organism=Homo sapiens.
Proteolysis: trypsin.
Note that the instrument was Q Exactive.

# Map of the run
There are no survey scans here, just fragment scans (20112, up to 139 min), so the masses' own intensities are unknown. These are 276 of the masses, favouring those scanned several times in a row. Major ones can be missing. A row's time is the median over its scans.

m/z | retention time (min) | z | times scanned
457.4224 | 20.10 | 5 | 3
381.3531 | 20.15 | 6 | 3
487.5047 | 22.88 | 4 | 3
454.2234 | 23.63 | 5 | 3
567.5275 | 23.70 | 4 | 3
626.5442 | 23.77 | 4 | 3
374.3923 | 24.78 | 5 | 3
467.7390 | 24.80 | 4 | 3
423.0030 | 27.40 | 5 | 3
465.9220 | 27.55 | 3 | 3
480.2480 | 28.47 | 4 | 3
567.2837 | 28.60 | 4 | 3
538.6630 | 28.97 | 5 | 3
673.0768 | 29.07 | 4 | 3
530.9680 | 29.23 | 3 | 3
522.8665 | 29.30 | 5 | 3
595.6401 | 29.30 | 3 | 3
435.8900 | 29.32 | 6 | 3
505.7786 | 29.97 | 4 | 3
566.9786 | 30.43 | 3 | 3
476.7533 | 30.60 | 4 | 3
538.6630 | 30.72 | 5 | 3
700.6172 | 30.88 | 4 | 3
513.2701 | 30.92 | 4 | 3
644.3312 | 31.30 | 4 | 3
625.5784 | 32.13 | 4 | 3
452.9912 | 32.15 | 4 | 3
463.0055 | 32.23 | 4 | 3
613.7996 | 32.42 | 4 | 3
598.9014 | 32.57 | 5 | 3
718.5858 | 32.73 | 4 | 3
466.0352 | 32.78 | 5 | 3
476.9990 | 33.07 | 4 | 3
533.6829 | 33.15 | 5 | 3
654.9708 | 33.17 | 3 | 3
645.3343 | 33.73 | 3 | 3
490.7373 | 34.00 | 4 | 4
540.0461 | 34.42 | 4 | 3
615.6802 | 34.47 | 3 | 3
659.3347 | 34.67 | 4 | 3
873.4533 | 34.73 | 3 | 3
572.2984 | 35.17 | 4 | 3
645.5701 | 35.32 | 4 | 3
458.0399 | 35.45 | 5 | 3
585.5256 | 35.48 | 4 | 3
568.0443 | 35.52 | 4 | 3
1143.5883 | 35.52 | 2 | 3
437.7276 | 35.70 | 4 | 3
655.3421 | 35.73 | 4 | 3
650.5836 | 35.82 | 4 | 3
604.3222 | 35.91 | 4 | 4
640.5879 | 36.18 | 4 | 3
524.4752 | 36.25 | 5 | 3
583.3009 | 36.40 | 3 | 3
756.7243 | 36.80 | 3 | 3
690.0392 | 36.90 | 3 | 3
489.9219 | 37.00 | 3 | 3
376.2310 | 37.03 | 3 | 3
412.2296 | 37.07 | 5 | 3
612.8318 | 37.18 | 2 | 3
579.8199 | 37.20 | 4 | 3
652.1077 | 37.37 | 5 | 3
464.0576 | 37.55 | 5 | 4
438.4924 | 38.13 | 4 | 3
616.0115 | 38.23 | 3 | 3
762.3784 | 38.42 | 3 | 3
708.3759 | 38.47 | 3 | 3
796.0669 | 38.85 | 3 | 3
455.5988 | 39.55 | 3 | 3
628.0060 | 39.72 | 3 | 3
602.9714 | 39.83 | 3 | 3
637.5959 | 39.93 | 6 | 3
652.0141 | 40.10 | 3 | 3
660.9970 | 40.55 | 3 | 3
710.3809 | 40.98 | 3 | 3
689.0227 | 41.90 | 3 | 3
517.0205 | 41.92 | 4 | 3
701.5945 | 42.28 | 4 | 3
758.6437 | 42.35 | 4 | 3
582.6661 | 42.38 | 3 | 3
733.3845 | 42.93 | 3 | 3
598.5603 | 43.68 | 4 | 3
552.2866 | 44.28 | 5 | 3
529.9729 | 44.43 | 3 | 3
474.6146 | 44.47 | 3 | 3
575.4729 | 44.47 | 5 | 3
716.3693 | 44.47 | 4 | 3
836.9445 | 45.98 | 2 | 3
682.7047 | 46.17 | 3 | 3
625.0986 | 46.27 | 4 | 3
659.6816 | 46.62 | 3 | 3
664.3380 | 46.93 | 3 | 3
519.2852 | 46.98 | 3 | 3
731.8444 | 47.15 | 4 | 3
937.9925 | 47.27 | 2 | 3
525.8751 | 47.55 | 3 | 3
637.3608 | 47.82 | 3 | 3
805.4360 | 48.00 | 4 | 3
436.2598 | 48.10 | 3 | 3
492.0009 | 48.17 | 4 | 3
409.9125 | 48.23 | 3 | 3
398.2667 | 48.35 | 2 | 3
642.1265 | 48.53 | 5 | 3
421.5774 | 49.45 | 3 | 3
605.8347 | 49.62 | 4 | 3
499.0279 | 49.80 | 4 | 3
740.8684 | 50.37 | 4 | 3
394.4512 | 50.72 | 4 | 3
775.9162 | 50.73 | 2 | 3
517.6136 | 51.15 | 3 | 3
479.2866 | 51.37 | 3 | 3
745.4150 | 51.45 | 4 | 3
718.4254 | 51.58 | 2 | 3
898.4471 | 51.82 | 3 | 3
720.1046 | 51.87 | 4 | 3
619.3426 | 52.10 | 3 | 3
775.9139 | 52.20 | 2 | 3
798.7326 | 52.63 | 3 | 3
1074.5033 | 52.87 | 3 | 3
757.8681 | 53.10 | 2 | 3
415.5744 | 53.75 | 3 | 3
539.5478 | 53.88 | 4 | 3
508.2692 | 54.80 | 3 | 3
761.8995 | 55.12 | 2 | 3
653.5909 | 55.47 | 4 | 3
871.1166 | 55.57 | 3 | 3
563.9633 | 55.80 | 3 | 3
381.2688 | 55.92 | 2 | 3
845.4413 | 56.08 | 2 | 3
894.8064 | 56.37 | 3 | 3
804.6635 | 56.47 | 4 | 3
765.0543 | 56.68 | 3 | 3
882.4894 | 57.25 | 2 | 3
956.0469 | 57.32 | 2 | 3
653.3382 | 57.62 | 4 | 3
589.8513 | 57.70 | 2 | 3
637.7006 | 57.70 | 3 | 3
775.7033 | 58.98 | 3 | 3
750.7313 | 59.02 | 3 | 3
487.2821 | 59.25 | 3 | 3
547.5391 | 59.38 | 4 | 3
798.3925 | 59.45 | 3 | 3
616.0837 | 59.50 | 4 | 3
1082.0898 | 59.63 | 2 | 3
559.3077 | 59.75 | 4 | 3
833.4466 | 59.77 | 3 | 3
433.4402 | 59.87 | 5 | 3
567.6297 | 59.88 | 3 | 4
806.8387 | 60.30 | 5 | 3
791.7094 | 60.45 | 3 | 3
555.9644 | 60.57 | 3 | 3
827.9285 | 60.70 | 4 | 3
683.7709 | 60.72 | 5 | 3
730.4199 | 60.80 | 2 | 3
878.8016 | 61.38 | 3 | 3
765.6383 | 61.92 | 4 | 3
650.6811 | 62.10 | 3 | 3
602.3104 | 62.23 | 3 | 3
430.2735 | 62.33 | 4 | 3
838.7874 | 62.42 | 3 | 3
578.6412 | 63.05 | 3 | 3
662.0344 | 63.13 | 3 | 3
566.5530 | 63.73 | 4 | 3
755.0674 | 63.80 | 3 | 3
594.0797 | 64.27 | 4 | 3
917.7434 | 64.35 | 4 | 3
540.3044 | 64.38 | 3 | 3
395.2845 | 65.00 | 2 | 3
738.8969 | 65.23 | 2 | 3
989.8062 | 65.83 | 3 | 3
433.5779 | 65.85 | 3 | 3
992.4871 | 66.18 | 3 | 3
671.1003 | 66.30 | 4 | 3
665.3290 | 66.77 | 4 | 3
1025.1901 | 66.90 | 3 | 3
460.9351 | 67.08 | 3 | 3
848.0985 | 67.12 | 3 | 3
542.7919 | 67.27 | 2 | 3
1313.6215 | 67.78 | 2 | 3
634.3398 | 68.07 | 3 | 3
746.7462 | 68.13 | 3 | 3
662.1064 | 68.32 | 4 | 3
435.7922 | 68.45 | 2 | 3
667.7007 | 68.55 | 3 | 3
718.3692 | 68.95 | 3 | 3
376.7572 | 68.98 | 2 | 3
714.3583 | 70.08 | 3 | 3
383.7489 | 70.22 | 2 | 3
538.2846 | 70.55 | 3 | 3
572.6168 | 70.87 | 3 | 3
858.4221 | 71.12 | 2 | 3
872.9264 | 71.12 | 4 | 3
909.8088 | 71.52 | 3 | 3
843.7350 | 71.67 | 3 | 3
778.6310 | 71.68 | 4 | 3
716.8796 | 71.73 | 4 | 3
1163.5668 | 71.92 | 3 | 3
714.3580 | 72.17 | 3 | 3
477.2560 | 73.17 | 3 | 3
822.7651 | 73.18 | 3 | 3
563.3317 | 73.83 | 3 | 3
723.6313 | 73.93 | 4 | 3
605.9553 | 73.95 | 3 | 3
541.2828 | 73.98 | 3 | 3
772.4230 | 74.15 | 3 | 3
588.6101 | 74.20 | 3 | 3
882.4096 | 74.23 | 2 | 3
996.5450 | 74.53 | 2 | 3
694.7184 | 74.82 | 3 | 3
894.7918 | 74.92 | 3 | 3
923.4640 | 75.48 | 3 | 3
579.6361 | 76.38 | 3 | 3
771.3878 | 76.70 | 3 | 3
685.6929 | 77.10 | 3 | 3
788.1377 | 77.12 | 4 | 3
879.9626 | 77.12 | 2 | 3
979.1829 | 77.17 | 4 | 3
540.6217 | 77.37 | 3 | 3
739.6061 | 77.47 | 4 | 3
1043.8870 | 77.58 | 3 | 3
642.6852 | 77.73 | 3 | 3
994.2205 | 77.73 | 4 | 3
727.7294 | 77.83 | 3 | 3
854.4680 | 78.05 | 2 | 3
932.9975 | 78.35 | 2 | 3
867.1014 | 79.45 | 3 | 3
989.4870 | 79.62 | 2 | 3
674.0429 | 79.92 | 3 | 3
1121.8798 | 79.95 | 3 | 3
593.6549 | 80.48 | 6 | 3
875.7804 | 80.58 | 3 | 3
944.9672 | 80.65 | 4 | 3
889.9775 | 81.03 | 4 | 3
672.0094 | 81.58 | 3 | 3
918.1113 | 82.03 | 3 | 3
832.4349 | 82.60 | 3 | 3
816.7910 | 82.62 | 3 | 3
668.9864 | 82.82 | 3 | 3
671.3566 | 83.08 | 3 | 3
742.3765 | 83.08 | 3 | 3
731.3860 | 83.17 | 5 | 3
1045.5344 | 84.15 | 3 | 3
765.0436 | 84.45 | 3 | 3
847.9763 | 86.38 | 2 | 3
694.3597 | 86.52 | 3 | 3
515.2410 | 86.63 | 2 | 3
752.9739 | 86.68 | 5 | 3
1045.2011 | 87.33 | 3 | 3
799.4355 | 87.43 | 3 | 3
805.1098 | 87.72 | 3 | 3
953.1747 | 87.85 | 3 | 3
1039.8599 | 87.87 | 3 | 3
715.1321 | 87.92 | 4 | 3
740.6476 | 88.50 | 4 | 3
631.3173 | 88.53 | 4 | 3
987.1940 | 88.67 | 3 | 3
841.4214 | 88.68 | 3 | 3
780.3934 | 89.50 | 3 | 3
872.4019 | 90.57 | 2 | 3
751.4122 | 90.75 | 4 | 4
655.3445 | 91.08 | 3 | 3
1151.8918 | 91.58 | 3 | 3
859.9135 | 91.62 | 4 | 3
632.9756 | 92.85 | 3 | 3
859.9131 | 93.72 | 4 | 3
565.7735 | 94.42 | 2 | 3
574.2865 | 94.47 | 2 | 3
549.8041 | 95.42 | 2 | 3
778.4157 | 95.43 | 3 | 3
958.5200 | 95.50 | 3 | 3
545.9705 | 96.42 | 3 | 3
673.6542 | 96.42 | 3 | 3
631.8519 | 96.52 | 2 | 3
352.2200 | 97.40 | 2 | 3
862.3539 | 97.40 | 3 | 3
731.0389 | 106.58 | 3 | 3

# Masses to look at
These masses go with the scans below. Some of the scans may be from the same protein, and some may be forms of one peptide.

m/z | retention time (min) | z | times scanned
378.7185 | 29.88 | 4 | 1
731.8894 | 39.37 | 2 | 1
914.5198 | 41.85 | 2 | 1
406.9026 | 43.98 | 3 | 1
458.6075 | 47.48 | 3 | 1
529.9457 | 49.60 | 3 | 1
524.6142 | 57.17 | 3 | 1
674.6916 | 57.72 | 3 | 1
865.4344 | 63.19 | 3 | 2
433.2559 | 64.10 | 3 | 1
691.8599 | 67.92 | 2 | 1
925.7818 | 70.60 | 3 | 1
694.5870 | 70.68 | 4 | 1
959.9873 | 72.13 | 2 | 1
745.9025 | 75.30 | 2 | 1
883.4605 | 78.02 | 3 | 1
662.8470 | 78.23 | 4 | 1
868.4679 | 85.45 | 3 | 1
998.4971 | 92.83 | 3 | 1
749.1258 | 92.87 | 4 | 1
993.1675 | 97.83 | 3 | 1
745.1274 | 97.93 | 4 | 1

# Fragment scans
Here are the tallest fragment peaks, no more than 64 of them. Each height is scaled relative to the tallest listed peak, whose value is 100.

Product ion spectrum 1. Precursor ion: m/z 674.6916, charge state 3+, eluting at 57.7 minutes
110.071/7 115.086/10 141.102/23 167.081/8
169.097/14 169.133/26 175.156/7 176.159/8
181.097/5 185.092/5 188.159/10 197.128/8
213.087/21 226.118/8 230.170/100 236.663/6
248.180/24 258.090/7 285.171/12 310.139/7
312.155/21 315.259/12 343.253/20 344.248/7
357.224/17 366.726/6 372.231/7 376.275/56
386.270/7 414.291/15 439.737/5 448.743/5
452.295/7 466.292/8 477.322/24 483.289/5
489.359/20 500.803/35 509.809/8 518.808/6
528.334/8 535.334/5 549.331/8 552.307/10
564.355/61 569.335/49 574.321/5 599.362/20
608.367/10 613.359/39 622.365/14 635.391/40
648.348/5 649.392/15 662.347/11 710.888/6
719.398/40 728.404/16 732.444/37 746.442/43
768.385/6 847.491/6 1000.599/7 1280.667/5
Top candidate: (tmt)-RNS(ph)PPNSLTPC(cam)LK(tmt) (very high, 98%)
What each peak is:
  376.275 y(1)+
  489.359 y(2)+
  649.392 y(3)+
  746.442 y(4)+
  847.491 y(5)+
  386.270 b(1)+
  483.289 b(2)-NH3+
  569.335 b(3)-H3PO4+
  285.171 b(3)-H3PO4++
  230.170 cleaved tag

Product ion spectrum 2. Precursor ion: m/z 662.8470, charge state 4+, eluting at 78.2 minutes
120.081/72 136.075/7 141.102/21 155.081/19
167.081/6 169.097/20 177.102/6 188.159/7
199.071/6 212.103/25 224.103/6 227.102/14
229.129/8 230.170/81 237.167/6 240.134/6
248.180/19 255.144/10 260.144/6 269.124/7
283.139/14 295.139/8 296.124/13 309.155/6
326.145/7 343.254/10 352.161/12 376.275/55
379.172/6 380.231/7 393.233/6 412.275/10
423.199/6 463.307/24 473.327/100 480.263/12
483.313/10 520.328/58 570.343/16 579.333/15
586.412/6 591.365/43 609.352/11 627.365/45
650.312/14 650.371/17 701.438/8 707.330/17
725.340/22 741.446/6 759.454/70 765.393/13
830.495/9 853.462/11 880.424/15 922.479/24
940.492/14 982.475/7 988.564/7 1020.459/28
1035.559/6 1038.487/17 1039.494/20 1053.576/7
Top candidate: (tmt)-IS(ph)ASGPESLLGGPGGASAAPAAGSK(tmt) (very high, 99%)
What each peak is:
  376.275 y(1)+
  463.307 y(2)+
  520.328 y(3)+
  591.365 y(4)+
  759.454 y(6)+
  380.231 y(6)++
  830.495 y(7)+
  988.564 y(9)+
  343.254 b(1)+
  725.340 b(5)+
  741.446 y(6)-H2O+
  412.275 b(2)-H3PO4+
  483.313 b(3)-H3PO4+
  570.343 b(4)-H3PO4+
  650.312 b(4)-H2O+
  627.365 b(5)-H3PO4+
  707.330 b(5)-H2O+
  853.462 b(7)-H3PO4+
  940.492 b(8)-H3PO4+
  1020.459 b(8)-H2O+
  1053.576 b(9)-H3PO4+
  141.102 int. AP-CO
  155.081 int. GP
  169.097 int. AP
  212.103 int. GGP
  227.102 int. PE
  240.134 int. AAP
  269.124 int. GGPG
  283.139 int. PGGA
  230.170 cleaved tag

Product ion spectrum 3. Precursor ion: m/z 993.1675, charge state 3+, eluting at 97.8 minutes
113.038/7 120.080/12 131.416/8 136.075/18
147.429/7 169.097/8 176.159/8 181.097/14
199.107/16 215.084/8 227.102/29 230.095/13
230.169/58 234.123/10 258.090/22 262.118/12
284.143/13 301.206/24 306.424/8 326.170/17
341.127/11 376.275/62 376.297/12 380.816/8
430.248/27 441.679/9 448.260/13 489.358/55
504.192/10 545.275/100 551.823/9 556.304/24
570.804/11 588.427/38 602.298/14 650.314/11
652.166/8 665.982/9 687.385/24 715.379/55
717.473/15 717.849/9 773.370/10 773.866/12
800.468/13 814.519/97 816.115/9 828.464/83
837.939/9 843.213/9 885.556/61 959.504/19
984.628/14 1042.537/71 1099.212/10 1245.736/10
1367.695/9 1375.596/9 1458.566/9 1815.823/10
Top candidate: (tmt)-AEN(deam)GLLMT(ph)PC(cam)YTANFVAPEVLK(tmt) (high, 90%)
What each peak is:
  376.275 y(1)+
  489.358 y(2)+
  588.427 y(3)+
  717.473 y(4)+
  814.519 y(5)+
  885.556 y(6)+
  984.628 y(7)+
  1245.736 y(9)+
  301.206 b(1)+
  430.248 b(2)+
  545.275 b(3)+
  602.298 b(4)+
  715.379 b(5)+
  828.464 b(6)+
  959.504 b(7)+
  1042.537 b(8)-H3PO4+
  687.385 a(5)+
  800.468 a(6)+
  169.097 int. AP
  199.107 int. PE-CO
  227.102 int. PE
  230.095 int. PC(cam)-CO
  234.123 int. NF-CO
  258.090 int. PC(cam)
  262.118 int. NF
  326.170 int. PEV
  120.080 immonium F
  136.075 immonium Y
  230.169 cleaved tag

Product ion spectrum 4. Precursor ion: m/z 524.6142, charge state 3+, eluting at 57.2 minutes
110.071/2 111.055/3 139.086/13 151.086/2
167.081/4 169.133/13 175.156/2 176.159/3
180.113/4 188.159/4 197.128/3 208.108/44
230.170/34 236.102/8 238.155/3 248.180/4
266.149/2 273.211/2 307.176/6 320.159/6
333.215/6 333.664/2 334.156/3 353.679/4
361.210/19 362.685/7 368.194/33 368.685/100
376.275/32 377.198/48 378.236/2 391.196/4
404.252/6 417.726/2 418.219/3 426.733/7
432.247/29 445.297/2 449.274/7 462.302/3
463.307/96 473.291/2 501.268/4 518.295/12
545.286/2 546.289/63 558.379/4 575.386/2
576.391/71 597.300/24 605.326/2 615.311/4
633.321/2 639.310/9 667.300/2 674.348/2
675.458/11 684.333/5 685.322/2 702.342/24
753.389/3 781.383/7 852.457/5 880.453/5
Top candidate: (tmt)-MANSS(ph)PVLSK(tmt) (very high, 98%)
What each peak is:
  376.275 y(1)+
  463.307 y(2)+
  576.391 y(3)+
  675.458 y(4)+
  361.210 b(1)+
  432.247 b(2)+
  546.289 b(3)+
  633.321 b(4)+
  445.297 y(2)-H2O+
  558.379 y(3)-H2O+
  615.311 b(4)-H2O+
  702.342 b(5)-H3PO4+
  333.215 a(1)+
  404.252 a(2)+
  518.295 a(3)+
  605.326 a(4)+
  169.133 int. PV-CO
  197.128 int. PV
  230.170 cleaved tag

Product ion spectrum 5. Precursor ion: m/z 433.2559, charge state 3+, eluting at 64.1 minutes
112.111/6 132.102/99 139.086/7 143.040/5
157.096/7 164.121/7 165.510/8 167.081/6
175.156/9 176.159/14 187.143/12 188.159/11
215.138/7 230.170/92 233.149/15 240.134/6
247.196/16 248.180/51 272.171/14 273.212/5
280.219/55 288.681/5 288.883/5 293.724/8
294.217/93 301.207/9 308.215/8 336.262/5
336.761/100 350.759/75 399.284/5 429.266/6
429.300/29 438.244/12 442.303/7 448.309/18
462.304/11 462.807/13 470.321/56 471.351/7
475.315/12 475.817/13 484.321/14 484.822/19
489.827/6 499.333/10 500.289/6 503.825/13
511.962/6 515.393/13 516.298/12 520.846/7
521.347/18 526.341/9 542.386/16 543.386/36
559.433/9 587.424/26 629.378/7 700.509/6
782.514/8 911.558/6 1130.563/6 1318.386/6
Top candidate: (tmt)-K(tmt)LPS(ph)TTL (moderate, 70%); or (tmt)-K(tmt)LPST(ph)TL (very low, 25%)
Localization is not certain.
What each peak is, taking the likeliest candidate:
  132.102 y(1)+
  233.149 y(2)+
  587.424 b(1)+
  294.217 b(1)++
  700.509 b(2)+
  350.759 b(2)++
  399.284 b(3)++
  215.138 y(2)-H2O+
  484.321 b(5)-H3PO4++
  559.433 a(1)+
  230.170 cleaved tag

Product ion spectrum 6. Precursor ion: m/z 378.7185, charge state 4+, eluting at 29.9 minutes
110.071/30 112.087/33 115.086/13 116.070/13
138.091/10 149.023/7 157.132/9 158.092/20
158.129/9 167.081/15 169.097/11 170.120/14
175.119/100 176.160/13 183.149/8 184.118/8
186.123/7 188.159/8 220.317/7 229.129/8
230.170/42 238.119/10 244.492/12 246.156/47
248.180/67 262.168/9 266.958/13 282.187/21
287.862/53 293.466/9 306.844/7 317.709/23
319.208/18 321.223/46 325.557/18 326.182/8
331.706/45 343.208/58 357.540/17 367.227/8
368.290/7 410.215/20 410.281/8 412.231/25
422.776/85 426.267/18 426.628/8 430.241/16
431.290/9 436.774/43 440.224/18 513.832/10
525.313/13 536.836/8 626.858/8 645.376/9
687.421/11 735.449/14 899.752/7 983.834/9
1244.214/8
Top candidate: (tmt)-HRRPLIS(ph)PAR (very high, 99%)
What each peak is:
  175.119 y(1)+
  246.156 y(2)+
  343.208 y(3)+
  367.227 b(1)+
  184.118 b(1)++
  262.168 b(2)++
  158.092 y(1)-NH3+
  229.129 y(2)-NH3+
  326.182 y(3)-NH3+
  412.231 y(4)-H3PO4+
  525.313 y(5)-H3PO4+
  735.449 y(7)-H3PO4+
  331.706 b(3)-NH3++
  436.774 b(5)-NH3++
  110.071 immonium H
  112.087 immonium R-NH3
  230.170 cleaved tag

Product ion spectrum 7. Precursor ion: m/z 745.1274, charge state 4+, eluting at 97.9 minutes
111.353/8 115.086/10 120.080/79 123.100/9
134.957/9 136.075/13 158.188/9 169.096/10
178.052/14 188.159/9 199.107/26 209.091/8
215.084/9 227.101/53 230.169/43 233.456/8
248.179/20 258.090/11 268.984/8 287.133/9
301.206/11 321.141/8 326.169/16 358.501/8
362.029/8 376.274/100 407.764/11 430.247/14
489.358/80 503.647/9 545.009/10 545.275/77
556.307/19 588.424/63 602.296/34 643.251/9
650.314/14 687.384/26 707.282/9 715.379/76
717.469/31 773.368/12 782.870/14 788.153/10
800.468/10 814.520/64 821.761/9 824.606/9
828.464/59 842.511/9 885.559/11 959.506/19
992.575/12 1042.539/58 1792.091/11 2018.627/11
Same neutral mass as scan 3, at another charge and at about the same time. Shared peaks include scan 3's b(6)+, b(7)+, y(1)+, y(2)+, y(3)+, y(4)+, y(5)+ and y(6)+.
Top candidate: (tmt)-AEN(deam)GLLMT(ph)PC(cam)YTANFVAPEVLK(tmt) (high, 90%)
What each peak is:
  376.274 y(1)+
  489.358 y(2)+
  588.424 y(3)+
  717.469 y(4)+
  814.520 y(5)+
  407.764 y(5)++
  885.559 y(6)+
  301.206 b(1)+
  430.247 b(2)+
  545.275 b(3)+
  602.296 b(4)+
  715.379 b(5)+
  828.464 b(6)+
  959.506 b(7)+
  1042.539 b(8)-H3PO4+
  687.384 a(5)+
  800.468 a(6)+
  169.096 int. AP
  199.107 int. PE-CO
  209.091 int. PE-H2O
  227.101 int. PE
  258.090 int. PC(cam)
  287.133 int. TAN
  326.169 int. PEV
  707.282 int. PC(cam)YTAN
  120.080 immonium F
  136.075 immonium Y
  230.169 cleaved tag

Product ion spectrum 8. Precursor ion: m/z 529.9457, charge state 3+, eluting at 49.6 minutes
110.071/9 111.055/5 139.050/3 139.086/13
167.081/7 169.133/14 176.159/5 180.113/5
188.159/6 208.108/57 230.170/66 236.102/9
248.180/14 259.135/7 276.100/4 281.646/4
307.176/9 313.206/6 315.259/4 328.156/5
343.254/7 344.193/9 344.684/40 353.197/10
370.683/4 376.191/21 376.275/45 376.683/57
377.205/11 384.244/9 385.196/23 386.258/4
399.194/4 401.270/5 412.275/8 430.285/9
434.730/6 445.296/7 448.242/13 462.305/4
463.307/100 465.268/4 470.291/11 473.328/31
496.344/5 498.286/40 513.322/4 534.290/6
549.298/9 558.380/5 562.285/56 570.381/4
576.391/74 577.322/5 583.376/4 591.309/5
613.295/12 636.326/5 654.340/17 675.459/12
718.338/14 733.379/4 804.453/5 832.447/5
Relative to scan 4, this peptide measures about 15.99 Da heavier. Shared peaks include scan 4's y(1)+, y(2)+, y(3)+ and y(4)+. Shifted by that mass: that scan's b(1)+ to 377.205, b(2)+ to 448.242, b(3)+ to 562.285.
Top candidate: (tmt)-M(ox)ANSS(ph)PVLSK(tmt) (moderate, 75%); or (tmt)-M(ox)ANS(ph)SPVLSK(tmt) (very low, 25%)
Localization is not certain.
What each peak is, taking the likeliest candidate:
  376.275 y(1)+
  463.307 y(2)+
  576.391 y(3)+
  675.459 y(4)+
  377.205 b(1)+
  448.242 b(2)+
  562.285 b(3)+
  445.296 y(2)-H2O+
  558.380 y(3)-H2O+
  384.244 b(2)-CH4SO+
  498.286 b(3)-CH4SO+
  718.338 b(5)-H3PO4+
  534.290 a(3)+
  230.170 cleaved tag

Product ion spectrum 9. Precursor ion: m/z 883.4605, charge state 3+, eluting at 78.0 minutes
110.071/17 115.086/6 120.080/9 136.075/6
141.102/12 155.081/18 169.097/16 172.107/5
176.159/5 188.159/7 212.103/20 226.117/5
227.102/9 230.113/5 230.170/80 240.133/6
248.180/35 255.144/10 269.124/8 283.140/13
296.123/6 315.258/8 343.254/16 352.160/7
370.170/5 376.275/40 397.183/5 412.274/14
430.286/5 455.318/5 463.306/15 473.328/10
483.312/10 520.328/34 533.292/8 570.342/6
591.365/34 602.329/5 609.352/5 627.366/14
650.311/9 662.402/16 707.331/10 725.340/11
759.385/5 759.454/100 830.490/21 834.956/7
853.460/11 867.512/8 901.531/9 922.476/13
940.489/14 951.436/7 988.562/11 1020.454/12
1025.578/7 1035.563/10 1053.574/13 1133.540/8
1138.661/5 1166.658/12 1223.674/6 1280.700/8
The same neutral mass as scan 2, at another charge and at about the same time. Shared peaks include scan 2's b(5)+, y(1)+, y(2)+, y(3)+, y(4)+, y(6)+, y(7)+ and y(9)+.
Top candidate: (tmt)-IS(ph)ASGPESLLGGPGGASAAPAAGSK(tmt) (high, 90%); or (tmt)-ISAS(ph)GPESLLGGPGGASAAPAAGSK(tmt) (very low, 5%)
Localization is not certain.
What each peak is, taking the likeliest candidate:
  376.275 y(1)+
  463.306 y(2)+
  520.328 y(3)+
  591.365 y(4)+
  662.402 y(5)+
  759.454 y(6)+
  830.490 y(7)+
  901.531 y(8)+
  988.562 y(9)+
  343.254 b(1)+
  725.340 b(5)+
  951.436 b(7)+
  412.274 b(2)-H3PO4+
  483.312 b(3)-H3PO4+
  570.342 b(4)-H3PO4+
  650.311 b(4)-H2O+
  627.366 b(5)-H3PO4+
  707.331 b(5)-H2O+
  853.460 b(7)-H3PO4+
  940.489 b(8)-H3PO4+
  1020.454 b(8)-H2O+
  1053.574 b(9)-H3PO4+
  1133.540 b(9)-H2O+
  1166.658 b(10)-H3PO4+
  1223.674 b(11)-H3PO4+
  1280.700 b(12)-H3PO4+
  315.258 a(1)+
  141.102 int. AP-CO
  155.081 int. GP
  169.097 int. AP
  212.103 int. GGP
  227.102 int. PE
  230.113 int. ASA
  240.133 int. AAP
  269.124 int. GGPG
  283.140 int. PGGA
  370.170 int. PGGAS
  230.170 cleaved tag

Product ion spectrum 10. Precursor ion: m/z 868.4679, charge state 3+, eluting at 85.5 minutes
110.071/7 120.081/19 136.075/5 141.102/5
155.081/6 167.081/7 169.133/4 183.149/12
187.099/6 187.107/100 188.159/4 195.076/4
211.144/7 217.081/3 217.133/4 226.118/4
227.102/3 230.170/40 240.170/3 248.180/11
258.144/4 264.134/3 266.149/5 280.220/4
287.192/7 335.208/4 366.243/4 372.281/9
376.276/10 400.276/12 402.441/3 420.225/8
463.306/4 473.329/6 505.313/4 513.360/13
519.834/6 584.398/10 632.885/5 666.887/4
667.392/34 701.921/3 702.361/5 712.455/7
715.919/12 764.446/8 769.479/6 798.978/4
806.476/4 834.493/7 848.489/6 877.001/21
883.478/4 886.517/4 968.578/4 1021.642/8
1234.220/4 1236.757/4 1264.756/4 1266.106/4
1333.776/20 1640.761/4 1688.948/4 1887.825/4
Top candidate: unidentified

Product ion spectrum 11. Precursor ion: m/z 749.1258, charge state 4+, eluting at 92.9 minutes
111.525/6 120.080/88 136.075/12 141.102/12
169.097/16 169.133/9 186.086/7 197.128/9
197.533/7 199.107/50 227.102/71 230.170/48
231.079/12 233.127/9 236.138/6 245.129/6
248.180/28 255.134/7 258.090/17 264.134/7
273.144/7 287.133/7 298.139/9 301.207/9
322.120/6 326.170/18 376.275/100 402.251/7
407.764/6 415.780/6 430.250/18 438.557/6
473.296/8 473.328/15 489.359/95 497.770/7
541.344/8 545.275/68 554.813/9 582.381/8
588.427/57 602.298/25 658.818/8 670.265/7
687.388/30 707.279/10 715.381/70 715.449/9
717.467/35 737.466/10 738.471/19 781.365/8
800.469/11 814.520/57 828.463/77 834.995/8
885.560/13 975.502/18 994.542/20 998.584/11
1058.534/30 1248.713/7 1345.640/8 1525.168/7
Relative to scan 3, this peptide measures about 15.99 Da heavier. The peaks in common include that scan's b(5)+, b(6)+, y(1)+, y(2)+, y(3)+, y(4)+, y(5)+ and y(6)+. Moved by the same mass: that scan's b(7)+ to 975.502.
Top candidate: (tmt)-AEN(deam)GLLM(ox)T(ph)PC(cam)YTANFVAPEVLK(tmt) (high, 90%)
What each peak is:
  376.275 y(1)+
  489.359 y(2)+
  588.427 y(3)+
  717.467 y(4)+
  814.520 y(5)+
  407.764 y(5)++
  885.560 y(6)+
  301.207 b(1)+
  430.250 b(2)+
  545.275 b(3)+
  602.298 b(4)+
  715.381 b(5)+
  828.463 b(6)+
  975.502 b(7)+
  1058.534 b(8)-H3PO4+
  402.251 a(2)+
  687.388 a(5)+
  800.469 a(6)+
  141.102 int. AP-CO
  169.097 int. AP
  186.086 int. AN
  199.107 int. PE-CO
  227.102 int. PE
  258.090 int. PC(cam)
  287.133 int. TAN
  298.139 int. APE
  326.170 int. PEV
  707.279 int. PC(cam)YTAN
  120.080 immonium F
  136.075 immonium Y
  230.170 cleaved tag

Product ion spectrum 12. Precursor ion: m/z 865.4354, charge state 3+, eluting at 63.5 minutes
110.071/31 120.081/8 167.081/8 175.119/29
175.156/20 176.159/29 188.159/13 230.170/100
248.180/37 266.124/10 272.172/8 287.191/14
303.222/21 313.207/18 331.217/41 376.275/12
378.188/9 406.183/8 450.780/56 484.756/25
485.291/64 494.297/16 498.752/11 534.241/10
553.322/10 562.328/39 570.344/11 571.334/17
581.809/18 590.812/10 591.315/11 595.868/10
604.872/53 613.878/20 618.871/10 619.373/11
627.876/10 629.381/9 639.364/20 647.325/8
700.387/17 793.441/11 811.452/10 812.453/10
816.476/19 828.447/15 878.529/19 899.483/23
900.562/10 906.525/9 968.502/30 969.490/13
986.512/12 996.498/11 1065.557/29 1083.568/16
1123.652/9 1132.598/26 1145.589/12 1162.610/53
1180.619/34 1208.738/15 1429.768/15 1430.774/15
Top candidate: (tmt)-TPK(tmt)DS(ph)PGIPPS(ph)AGAHQLFR (very high, 99%)
What each peak is:
  175.119 y(1)+
  700.387 y(5)+
  828.447 y(7)+
  899.483 y(8)+
  331.217 b(1)+
  900.562 b(4)+
  450.780 b(4)++
  968.502 y(9)-H3PO4+
  484.756 y(9)-H3PO4++
  1065.557 y(10)-H3PO4+
  1162.610 y(11)-H3PO4+
  581.809 y(11)-H3PO4++
  1429.768 y(14)-H3PO4+
  485.291 b(5)-H3PO4++
  1123.652 b(7)-H3PO4+
  562.328 b(7)-H3PO4++
  618.871 b(8)-H3PO4++
  303.222 a(1)+
  266.124 int. HQ
  570.344 int. PK(tmt)D
  110.071 immonium H
  120.081 immonium F
  230.170 cleaved tag
  619.373 b(8)-H3PO4++ isotope
  1430.774 y(14)-H3PO4+ isotope

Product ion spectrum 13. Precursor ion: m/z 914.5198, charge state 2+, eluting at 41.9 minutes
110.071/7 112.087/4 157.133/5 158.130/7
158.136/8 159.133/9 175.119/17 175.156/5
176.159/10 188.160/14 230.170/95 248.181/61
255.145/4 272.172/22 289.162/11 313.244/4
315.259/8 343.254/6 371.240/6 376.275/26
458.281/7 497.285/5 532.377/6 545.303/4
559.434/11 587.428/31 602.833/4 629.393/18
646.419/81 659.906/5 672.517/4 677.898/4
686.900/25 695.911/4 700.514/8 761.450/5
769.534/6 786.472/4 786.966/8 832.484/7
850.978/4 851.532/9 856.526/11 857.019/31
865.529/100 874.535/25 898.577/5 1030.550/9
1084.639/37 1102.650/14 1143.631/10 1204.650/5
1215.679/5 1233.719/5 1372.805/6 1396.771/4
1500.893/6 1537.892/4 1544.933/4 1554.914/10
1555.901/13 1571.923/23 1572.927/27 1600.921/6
Top candidate: (tmt)-K(tmt)LS(ph)EADNRK(tmt) (very high, 99%)
What each peak is:
  376.275 y(1)+
  532.377 y(2)+
  646.419 y(3)+
  761.450 y(4)+
  832.484 y(5)+
  587.428 b(1)+
  700.514 b(2)+
  629.393 y(3)-NH3+
  1030.550 y(7)-H3PO4+
  1143.631 y(8)-H3PO4+
  769.534 b(3)-H3PO4+
  898.577 b(4)-H3PO4+
  1084.639 b(6)-H3PO4+
  677.898 b(8)-H3PO4++
  559.434 a(1)+
  672.517 a(2)+
  865.529 precursor-H3PO4++
  112.087 immonium R-NH3
  230.170 cleaved tag

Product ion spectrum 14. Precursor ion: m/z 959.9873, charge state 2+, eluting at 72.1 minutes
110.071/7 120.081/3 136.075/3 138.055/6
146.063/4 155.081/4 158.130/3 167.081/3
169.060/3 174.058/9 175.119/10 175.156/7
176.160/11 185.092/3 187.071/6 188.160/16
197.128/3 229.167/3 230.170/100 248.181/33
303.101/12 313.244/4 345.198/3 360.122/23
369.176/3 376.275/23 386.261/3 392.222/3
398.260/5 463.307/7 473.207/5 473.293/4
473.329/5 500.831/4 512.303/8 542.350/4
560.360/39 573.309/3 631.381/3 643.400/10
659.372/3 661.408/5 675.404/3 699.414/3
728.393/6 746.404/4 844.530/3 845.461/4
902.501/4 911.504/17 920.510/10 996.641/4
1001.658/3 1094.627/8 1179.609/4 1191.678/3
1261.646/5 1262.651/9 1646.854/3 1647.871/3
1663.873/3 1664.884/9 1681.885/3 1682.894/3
Top candidate: (ac)-MEGISNFK(tmt)T(ph)PSK(tmt) (high, 95%)
What each peak is:
  376.275 y(1)+
  463.307 y(2)+
  560.360 y(3)+
  174.058 b(1)+
  303.101 b(2)+
  360.122 b(3)+
  473.207 b(4)+
  542.350 y(3)-H2O+
  643.400 y(4)-H3PO4+
  631.381 y(7)-H3PO4++
  1261.646 b(9)-H3PO4+
  146.063 a(1)+
  120.081 immonium F
  230.170 cleaved tag

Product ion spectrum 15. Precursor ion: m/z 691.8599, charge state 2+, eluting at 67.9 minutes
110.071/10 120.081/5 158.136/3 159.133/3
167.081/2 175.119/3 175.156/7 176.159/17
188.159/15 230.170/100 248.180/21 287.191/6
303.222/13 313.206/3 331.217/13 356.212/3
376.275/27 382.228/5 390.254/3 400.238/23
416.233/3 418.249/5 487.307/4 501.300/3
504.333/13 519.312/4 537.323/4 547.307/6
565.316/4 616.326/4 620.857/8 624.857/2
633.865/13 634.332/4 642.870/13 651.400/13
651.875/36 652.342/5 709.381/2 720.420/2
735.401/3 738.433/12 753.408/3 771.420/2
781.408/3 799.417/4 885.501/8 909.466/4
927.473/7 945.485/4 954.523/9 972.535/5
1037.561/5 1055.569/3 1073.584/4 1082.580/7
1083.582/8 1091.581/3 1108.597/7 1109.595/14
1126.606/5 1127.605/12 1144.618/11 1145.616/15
Top candidate: (tmt)-TS(ph)FSFQK(tmt) (low, 55%); or (tmt)-TSFS(ph)FQK(tmt) (low, 40%)
Localization is not certain.
What each peak is, taking the likeliest candidate:
  376.275 y(1)+
  504.333 y(2)+
  651.400 y(3)+
  738.433 y(4)+
  885.501 y(5)+
  331.217 b(1)+
  487.307 y(2)-NH3+
  720.420 y(4)-H2O+
  954.523 y(6)-H3PO4+
  400.238 b(2)-H3PO4+
  547.307 b(3)-H3PO4+
  634.332 b(4)-H3PO4+
  781.408 b(5)-H3PO4+
  909.466 b(6)-H3PO4+
  303.222 a(1)+
  642.870 precursor-H3PO4++
  120.081 immonium F
  230.170 cleaved tag

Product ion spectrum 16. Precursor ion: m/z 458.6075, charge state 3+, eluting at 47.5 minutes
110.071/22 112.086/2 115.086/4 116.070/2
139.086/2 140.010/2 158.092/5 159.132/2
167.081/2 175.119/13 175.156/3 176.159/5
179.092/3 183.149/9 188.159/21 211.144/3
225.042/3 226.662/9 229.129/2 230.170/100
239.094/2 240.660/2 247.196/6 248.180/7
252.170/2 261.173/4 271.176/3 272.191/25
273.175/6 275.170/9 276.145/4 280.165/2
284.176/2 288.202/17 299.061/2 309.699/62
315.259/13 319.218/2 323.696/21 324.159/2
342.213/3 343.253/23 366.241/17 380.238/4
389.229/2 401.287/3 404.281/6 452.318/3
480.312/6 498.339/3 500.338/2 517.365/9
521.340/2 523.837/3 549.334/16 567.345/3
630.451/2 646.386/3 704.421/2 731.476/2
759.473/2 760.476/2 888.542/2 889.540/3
Top candidate: (tmt)-YRPLEPTLR (high, 90%)
What each peak is:
  175.119 y(1)+
  288.202 y(2)+
  549.334 b(2)+
  275.170 b(2)++
  646.386 b(3)+
  323.696 b(3)++
  759.473 b(4)+
  380.238 b(4)++
  158.092 y(1)-NH3+
  271.176 y(2)-NH3+
  521.340 a(2)+
  731.476 a(4)+
  112.086 immonium R-NH3
  230.170 cleaved tag

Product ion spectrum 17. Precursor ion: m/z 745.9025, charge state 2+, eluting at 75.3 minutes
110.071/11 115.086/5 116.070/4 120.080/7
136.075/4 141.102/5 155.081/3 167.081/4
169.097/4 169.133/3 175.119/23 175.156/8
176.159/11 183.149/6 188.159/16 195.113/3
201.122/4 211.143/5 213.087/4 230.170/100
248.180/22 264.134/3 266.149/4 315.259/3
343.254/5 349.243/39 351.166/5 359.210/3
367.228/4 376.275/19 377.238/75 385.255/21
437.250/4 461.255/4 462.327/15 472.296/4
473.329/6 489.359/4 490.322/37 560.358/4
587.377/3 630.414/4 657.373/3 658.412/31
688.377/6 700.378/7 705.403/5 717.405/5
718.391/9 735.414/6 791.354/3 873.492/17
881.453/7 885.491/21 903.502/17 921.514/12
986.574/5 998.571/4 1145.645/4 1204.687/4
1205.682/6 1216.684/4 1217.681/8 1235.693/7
Top candidate: (tmt)-FIPAPPSS(ph)PLR (low, 60%); or (tmt)-FIPAPPS(ph)SPLR (low, 40%)
Localization is not certain.
What each peak is, taking the likeliest candidate:
  175.119 y(1)+
  385.255 y(3)+
  377.238 b(1)+
  490.322 b(2)+
  587.377 b(3)+
  658.412 b(4)+
  735.414 y(7)-H3PO4+
  903.502 y(9)-H3PO4+
  349.243 a(1)+
  462.327 a(2)+
  630.414 a(4)+
  266.149 int. PAP
  120.080 immonium F
  230.170 cleaved tag

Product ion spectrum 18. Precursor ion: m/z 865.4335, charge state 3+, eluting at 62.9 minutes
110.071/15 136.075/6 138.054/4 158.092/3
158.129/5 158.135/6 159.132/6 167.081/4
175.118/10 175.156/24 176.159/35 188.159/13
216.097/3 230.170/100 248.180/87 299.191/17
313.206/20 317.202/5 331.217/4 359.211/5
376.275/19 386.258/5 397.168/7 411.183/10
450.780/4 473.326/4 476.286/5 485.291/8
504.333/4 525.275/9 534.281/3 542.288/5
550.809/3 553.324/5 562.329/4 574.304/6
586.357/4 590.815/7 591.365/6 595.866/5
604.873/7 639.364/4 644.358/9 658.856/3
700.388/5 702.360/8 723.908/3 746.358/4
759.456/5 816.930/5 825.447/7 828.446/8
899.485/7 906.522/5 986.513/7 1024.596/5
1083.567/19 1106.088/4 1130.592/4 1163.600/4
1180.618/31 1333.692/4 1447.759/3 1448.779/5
Same precursor as scan 12. A modification may sit on another residue here, which would move the fragments between the two sites. The peaks in common include scan 12's y(1)+, y(5)+, y(7)+ and y(8)+.
Top candidate: (tmt)-T(ph)PK(tmt)DS(ph)PGIPPSAGAHQLFR (very high, 99%)
What each peak is:
  175.118 y(1)+
  700.388 y(5)+
  828.446 y(7)+
  899.485 y(8)+
  986.513 y(9)+
  1083.567 y(10)+
  542.288 y(10)++
  1180.618 y(11)+
  590.815 y(11)++
  411.183 b(1)+
  158.092 y(1)-NH3+
  1163.600 y(11)-NH3+
  1333.692 y(13)-NH3+
  525.275 b(5)-H3PO4++
  658.856 b(8)-H3PO4++
  216.097 int. SAG
  110.071 immonium H
  230.170 cleaved tag

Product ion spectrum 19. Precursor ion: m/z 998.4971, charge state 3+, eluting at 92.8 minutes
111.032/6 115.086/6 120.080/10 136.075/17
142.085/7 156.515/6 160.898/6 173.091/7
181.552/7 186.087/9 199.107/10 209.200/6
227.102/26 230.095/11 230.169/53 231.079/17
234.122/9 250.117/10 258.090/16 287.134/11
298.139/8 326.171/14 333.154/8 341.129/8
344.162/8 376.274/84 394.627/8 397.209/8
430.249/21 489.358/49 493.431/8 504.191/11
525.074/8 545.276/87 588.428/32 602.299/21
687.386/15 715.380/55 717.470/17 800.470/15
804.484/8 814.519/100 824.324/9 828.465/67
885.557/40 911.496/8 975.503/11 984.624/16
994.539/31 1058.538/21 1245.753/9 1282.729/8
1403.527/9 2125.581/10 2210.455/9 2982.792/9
Same neutral mass as scan 11, in a different charge state and at about the same time. Recurring here: that scan's b(6)+, b(7)+, y(1)+, y(2)+, y(3)+, y(4)+, y(5)+ and y(6)+.
Top candidate: (tmt)-AEN(deam)GLLM(ox)T(ph)PC(cam)YTANFVAPEVLK(tmt) (high, 90%)
What each peak is:
  376.274 y(1)+
  489.358 y(2)+
  588.428 y(3)+
  717.470 y(4)+
  814.519 y(5)+
  885.557 y(6)+
  984.624 y(7)+
  430.249 b(2)+
  545.276 b(3)+
  602.299 b(4)+
  715.380 b(5)+
  828.465 b(6)+
  975.503 b(7)+
  911.496 b(7)-CH4SO+
  1058.538 b(8)-H3PO4+
  687.386 a(5)+
  800.470 a(6)+
  173.091 int. TA
  186.087 int. AN
  199.107 int. PE-CO
  227.102 int. PE
  230.095 int. PC(cam)-CO
  258.090 int. PC(cam)
  287.134 int. TAN
  298.139 int. APE
  326.171 int. PEV
  333.154 int. ANF
  397.209 int. VAPE
  120.080 immonium F
  136.075 immonium Y
  230.169 cleaved tag

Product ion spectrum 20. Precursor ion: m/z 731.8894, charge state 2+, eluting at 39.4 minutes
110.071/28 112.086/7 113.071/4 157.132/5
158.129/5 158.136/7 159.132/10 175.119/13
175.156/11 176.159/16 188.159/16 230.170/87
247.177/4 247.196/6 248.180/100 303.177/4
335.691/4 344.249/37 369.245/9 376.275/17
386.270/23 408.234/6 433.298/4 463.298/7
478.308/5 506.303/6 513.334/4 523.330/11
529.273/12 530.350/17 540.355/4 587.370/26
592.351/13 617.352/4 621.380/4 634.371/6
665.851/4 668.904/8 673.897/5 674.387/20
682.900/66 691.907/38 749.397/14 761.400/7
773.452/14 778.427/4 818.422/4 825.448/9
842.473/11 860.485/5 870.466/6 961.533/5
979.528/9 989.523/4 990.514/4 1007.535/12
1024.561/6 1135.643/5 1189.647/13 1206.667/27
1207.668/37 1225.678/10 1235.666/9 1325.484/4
Top candidate: (tmt)-RHS(ph)WGPGK(tmt) (very high, 99%)
What each peak is:
  376.275 y(1)+
  433.298 y(2)+
  530.350 y(3)+
  587.370 y(4)+
  773.452 y(5)+
  386.270 b(1)+
  523.330 b(2)+
  842.473 y(6)-H3PO4+
  979.528 y(7)-H3PO4+
  506.303 b(2)-NH3+
  592.351 b(3)-H3PO4+
  778.427 b(4)-H3PO4+
  989.523 b(7)-H3PO4+
  682.900 precursor-H3PO4++
  110.071 immonium H
  112.086 immonium R-NH3
  230.170 cleaved tag

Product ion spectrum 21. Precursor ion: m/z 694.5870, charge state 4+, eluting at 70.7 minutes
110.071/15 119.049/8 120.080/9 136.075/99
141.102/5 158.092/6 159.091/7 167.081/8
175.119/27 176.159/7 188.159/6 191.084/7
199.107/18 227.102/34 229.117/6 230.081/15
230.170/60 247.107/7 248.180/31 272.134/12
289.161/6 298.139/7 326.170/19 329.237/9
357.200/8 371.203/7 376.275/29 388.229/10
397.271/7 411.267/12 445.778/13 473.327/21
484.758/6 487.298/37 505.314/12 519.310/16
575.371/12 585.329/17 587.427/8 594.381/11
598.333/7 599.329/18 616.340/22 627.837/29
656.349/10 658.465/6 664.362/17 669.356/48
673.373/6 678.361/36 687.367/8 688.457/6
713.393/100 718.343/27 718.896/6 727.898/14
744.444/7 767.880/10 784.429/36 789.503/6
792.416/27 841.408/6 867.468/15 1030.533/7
Top candidate: (tmt)-K(tmt)AYS(ph)FC(cam)GTVEYM(ox)APEVVNR (very high, 99%)
What each peak is:
  175.119 y(1)+
  289.161 y(2)+
  388.229 y(3)+
  487.298 y(4)+
  616.340 y(5)+
  713.393 y(6)+
  357.200 y(6)++
  784.429 y(7)+
  587.427 b(1)+
  658.465 b(2)+
  411.267 b(3)++
  841.408 b(10)++
  158.092 y(1)-NH3+
  272.134 y(2)-NH3+
  371.203 y(3)-NH3+
  598.333 y(5)-H2O+
  867.468 y(8)-CH4SO+
  1030.533 y(9)-CH4SO+
  445.778 b(4)-H3PO4++
  519.310 b(5)-H3PO4++
  599.329 b(6)-H3PO4++
  627.837 b(7)-H3PO4++
  678.361 b(8)-H3PO4++
  718.343 b(8)-H2O++
  727.898 b(9)-H3PO4++
  767.880 b(9)-H2O++
  792.416 b(10)-H3PO4++
  199.107 int. PE-CO
  227.102 int. PE
  229.117 int. VE
  298.139 int. APE
  326.170 int. PEV
  120.080 immonium F
  136.075 immonium Y
  230.170 cleaved tag

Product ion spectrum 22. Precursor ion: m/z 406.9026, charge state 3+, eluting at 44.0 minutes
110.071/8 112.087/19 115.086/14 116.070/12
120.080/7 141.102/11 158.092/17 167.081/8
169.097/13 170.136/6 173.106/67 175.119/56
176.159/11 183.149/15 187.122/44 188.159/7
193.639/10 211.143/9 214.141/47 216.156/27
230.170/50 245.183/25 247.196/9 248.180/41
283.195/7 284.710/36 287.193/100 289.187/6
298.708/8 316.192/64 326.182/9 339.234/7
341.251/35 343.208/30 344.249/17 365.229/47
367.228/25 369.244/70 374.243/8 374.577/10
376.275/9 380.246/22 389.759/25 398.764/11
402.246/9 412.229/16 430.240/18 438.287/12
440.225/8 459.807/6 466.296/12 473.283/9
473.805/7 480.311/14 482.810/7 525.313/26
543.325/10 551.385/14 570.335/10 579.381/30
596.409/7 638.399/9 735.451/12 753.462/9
Top candidate: (tmt)-RPLIS(ph)PAR (very high, 99%)
What each peak is:
  175.119 y(1)+
  343.208 y(3)+
  193.639 b(1)++
  596.409 b(3)+
  298.708 b(3)++
  158.092 y(1)-NH3+
  326.182 y(3)-NH3+
  412.229 y(4)-H3PO4+
  525.313 y(5)-H3PO4+
  638.399 y(6)-H3PO4+
  735.451 y(7)-H3PO4+
  466.296 b(2)-NH3+
  579.381 b(3)-NH3+
  389.759 b(5)-H3PO4++
  430.240 b(5)-NH3++
  438.287 b(6)-H3PO4++
  473.805 b(7)-H3PO4++
  374.243 precursor-H3PO4+++
  112.087 immonium R-NH3
  230.170 cleaved tag
  374.577 precursor-H3PO4+++ isotope

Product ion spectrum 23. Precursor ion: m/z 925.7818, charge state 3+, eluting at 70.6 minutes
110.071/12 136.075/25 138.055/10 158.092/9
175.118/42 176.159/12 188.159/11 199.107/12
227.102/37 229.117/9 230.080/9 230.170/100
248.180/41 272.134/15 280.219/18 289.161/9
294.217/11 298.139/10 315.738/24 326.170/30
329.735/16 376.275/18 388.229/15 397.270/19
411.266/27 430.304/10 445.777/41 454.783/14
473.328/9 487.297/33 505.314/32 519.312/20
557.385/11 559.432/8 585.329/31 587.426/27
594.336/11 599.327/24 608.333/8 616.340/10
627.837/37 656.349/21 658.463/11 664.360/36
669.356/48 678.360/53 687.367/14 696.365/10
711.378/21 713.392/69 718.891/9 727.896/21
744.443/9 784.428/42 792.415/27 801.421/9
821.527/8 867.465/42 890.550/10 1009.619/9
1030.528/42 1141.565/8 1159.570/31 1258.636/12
The same neutral mass as scan 21, in a different charge state and at about the same time. Shared peaks include scan 21's b(3)++, y(1)+, y(2)+, y(3)+, y(4)+, y(5)+, y(6)+ and y(7)+.
Top candidate: (tmt)-K(tmt)AYS(ph)FC(cam)GTVEYM(ox)APEVVNR (very high, 98%)
What each peak is:
  175.118 y(1)+
  289.161 y(2)+
  388.229 y(3)+
  487.297 y(4)+
  616.340 y(5)+
  713.392 y(6)+
  784.428 y(7)+
  587.426 b(1)+
  294.217 b(1)++
  658.463 b(2)+
  329.735 b(2)++
  821.527 b(3)+
  411.266 b(3)++
  158.092 y(1)-NH3+
  272.134 y(2)-NH3+
  696.365 y(6)-NH3+
  867.465 y(8)-CH4SO+
  1030.528 y(9)-CH4SO+
  1159.570 y(10)-CH4SO+
  1258.636 y(11)-CH4SO+
  890.550 b(4)-H3PO4+
  445.777 b(4)-H3PO4++
  519.312 b(5)-H3PO4++
  627.837 b(7)-H3PO4++
  678.360 b(8)-H3PO4++
  727.896 b(9)-H3PO4++
  792.415 b(10)-H3PO4++
  559.432 a(1)+
  199.107 int. PE-CO
  227.102 int. PE
  229.117 int. VE
  298.139 int. APE
  326.170 int. PEV
  136.075 immonium Y
  230.170 cleaved tag

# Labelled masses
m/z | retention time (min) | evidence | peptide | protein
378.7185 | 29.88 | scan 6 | (tmt)-HRRPLIS(ph)PAR | TMEM201
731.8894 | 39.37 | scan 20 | (tmt)-RHS(ph)WGPGK(tmt) | AKAP13
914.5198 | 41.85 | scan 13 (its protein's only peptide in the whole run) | (tmt)-K(tmt)LS(ph)EADNRK(tmt) | SSR3 (rests on one peptide)
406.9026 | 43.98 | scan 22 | (tmt)-RPLIS(ph)PAR | TMEM201
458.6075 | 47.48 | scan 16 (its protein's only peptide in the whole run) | (tmt)-YRPLEPTLR | SPATA17 (rests on one peptide)
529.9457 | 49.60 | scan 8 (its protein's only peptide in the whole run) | (tmt)-M(ox)ANSS(ph)PVLSK(tmt) (site uncertain) | CWC25 (rests on one peptide)
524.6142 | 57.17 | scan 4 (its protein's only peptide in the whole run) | (tmt)-MANSS(ph)PVLSK(tmt) | CWC25 (rests on one peptide)
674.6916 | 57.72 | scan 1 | (tmt)-RNS(ph)PPNSLTPC(cam)LK(tmt) | LEMD3
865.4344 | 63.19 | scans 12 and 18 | (tmt)-TPK(tmt)DS(ph)PGIPPS(ph)AGAHQLFR | RPS6KA1
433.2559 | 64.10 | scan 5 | (tmt)-K(tmt)LPS(ph)TTL (site uncertain) | RPS6KA1
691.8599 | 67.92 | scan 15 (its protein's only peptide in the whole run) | (tmt)-TS(ph)FSFQK(tmt) (site uncertain) | MAPKAP1 (rests on one peptide)
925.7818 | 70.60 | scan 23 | (tmt)-K(tmt)AYS(ph)FC(cam)GTVEYM(ox)APEVVNR | RPS6KA1 (or a close relative)
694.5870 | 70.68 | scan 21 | (tmt)-K(tmt)AYS(ph)FC(cam)GTVEYM(ox)APEVVNR | RPS6KA1 (or a close relative)
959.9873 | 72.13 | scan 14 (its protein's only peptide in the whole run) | (ac)-MEGISNFK(tmt)T(ph)PSK(tmt) | PBK (rests on one peptide)
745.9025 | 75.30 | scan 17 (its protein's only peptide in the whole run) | (tmt)-FIPAPPSS(ph)PLR (site uncertain) | CNOT10 (rests on one peptide)
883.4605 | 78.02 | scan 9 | (tmt)-IS(ph)ASGPESLLGGPGGASAAPAAGSK(tmt) (site uncertain) | LEMD3
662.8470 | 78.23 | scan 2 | (tmt)-IS(ph)ASGPESLLGGPGGASAAPAAGSK(tmt) | LEMD3
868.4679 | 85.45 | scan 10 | no label | -
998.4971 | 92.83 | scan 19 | (tmt)-AEN(deam)GLLM(ox)T(ph)PC(cam)YTANFVAPEVLK(tmt) | RPS6KA1 (or a close relative)
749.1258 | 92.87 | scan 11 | (tmt)-AEN(deam)GLLM(ox)T(ph)PC(cam)YTANFVAPEVLK(tmt) | RPS6KA1 (or a close relative)
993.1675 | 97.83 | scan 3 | (tmt)-AEN(deam)GLLMT(ph)PC(cam)YTANFVAPEVLK(tmt) | RPS6KA1 (or a close relative)
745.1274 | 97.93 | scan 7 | (tmt)-AEN(deam)GLLMT(ph)PC(cam)YTANFVAPEVLK(tmt) | RPS6KA1 (or a close relative)

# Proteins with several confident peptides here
- Scans 1, 2 and 9: 2 peptides of Inner nuclear membrane protein Man1 (LEMD3, Q9Y2U8). These scans cover residues 110-134 and 775-787 of its 911 residues.
- Scans 3, 5, 7, 11, 12, 18, 19, 21 and 23: 4 peptides of Ribosomal protein S6 kinase alpha-1 (RPS6KA1, Q15418). These scans cover residues 218-236, 359-377, 566-587 and 729-735 of its 735 residues. 2 of the peptides could also come from a close relative.
- Scans 6 and 22: 2 peptides of Transmembrane protein 201 (TMEM201, Q5SNT2). These scans cover residues 523-532 of its 666 residues.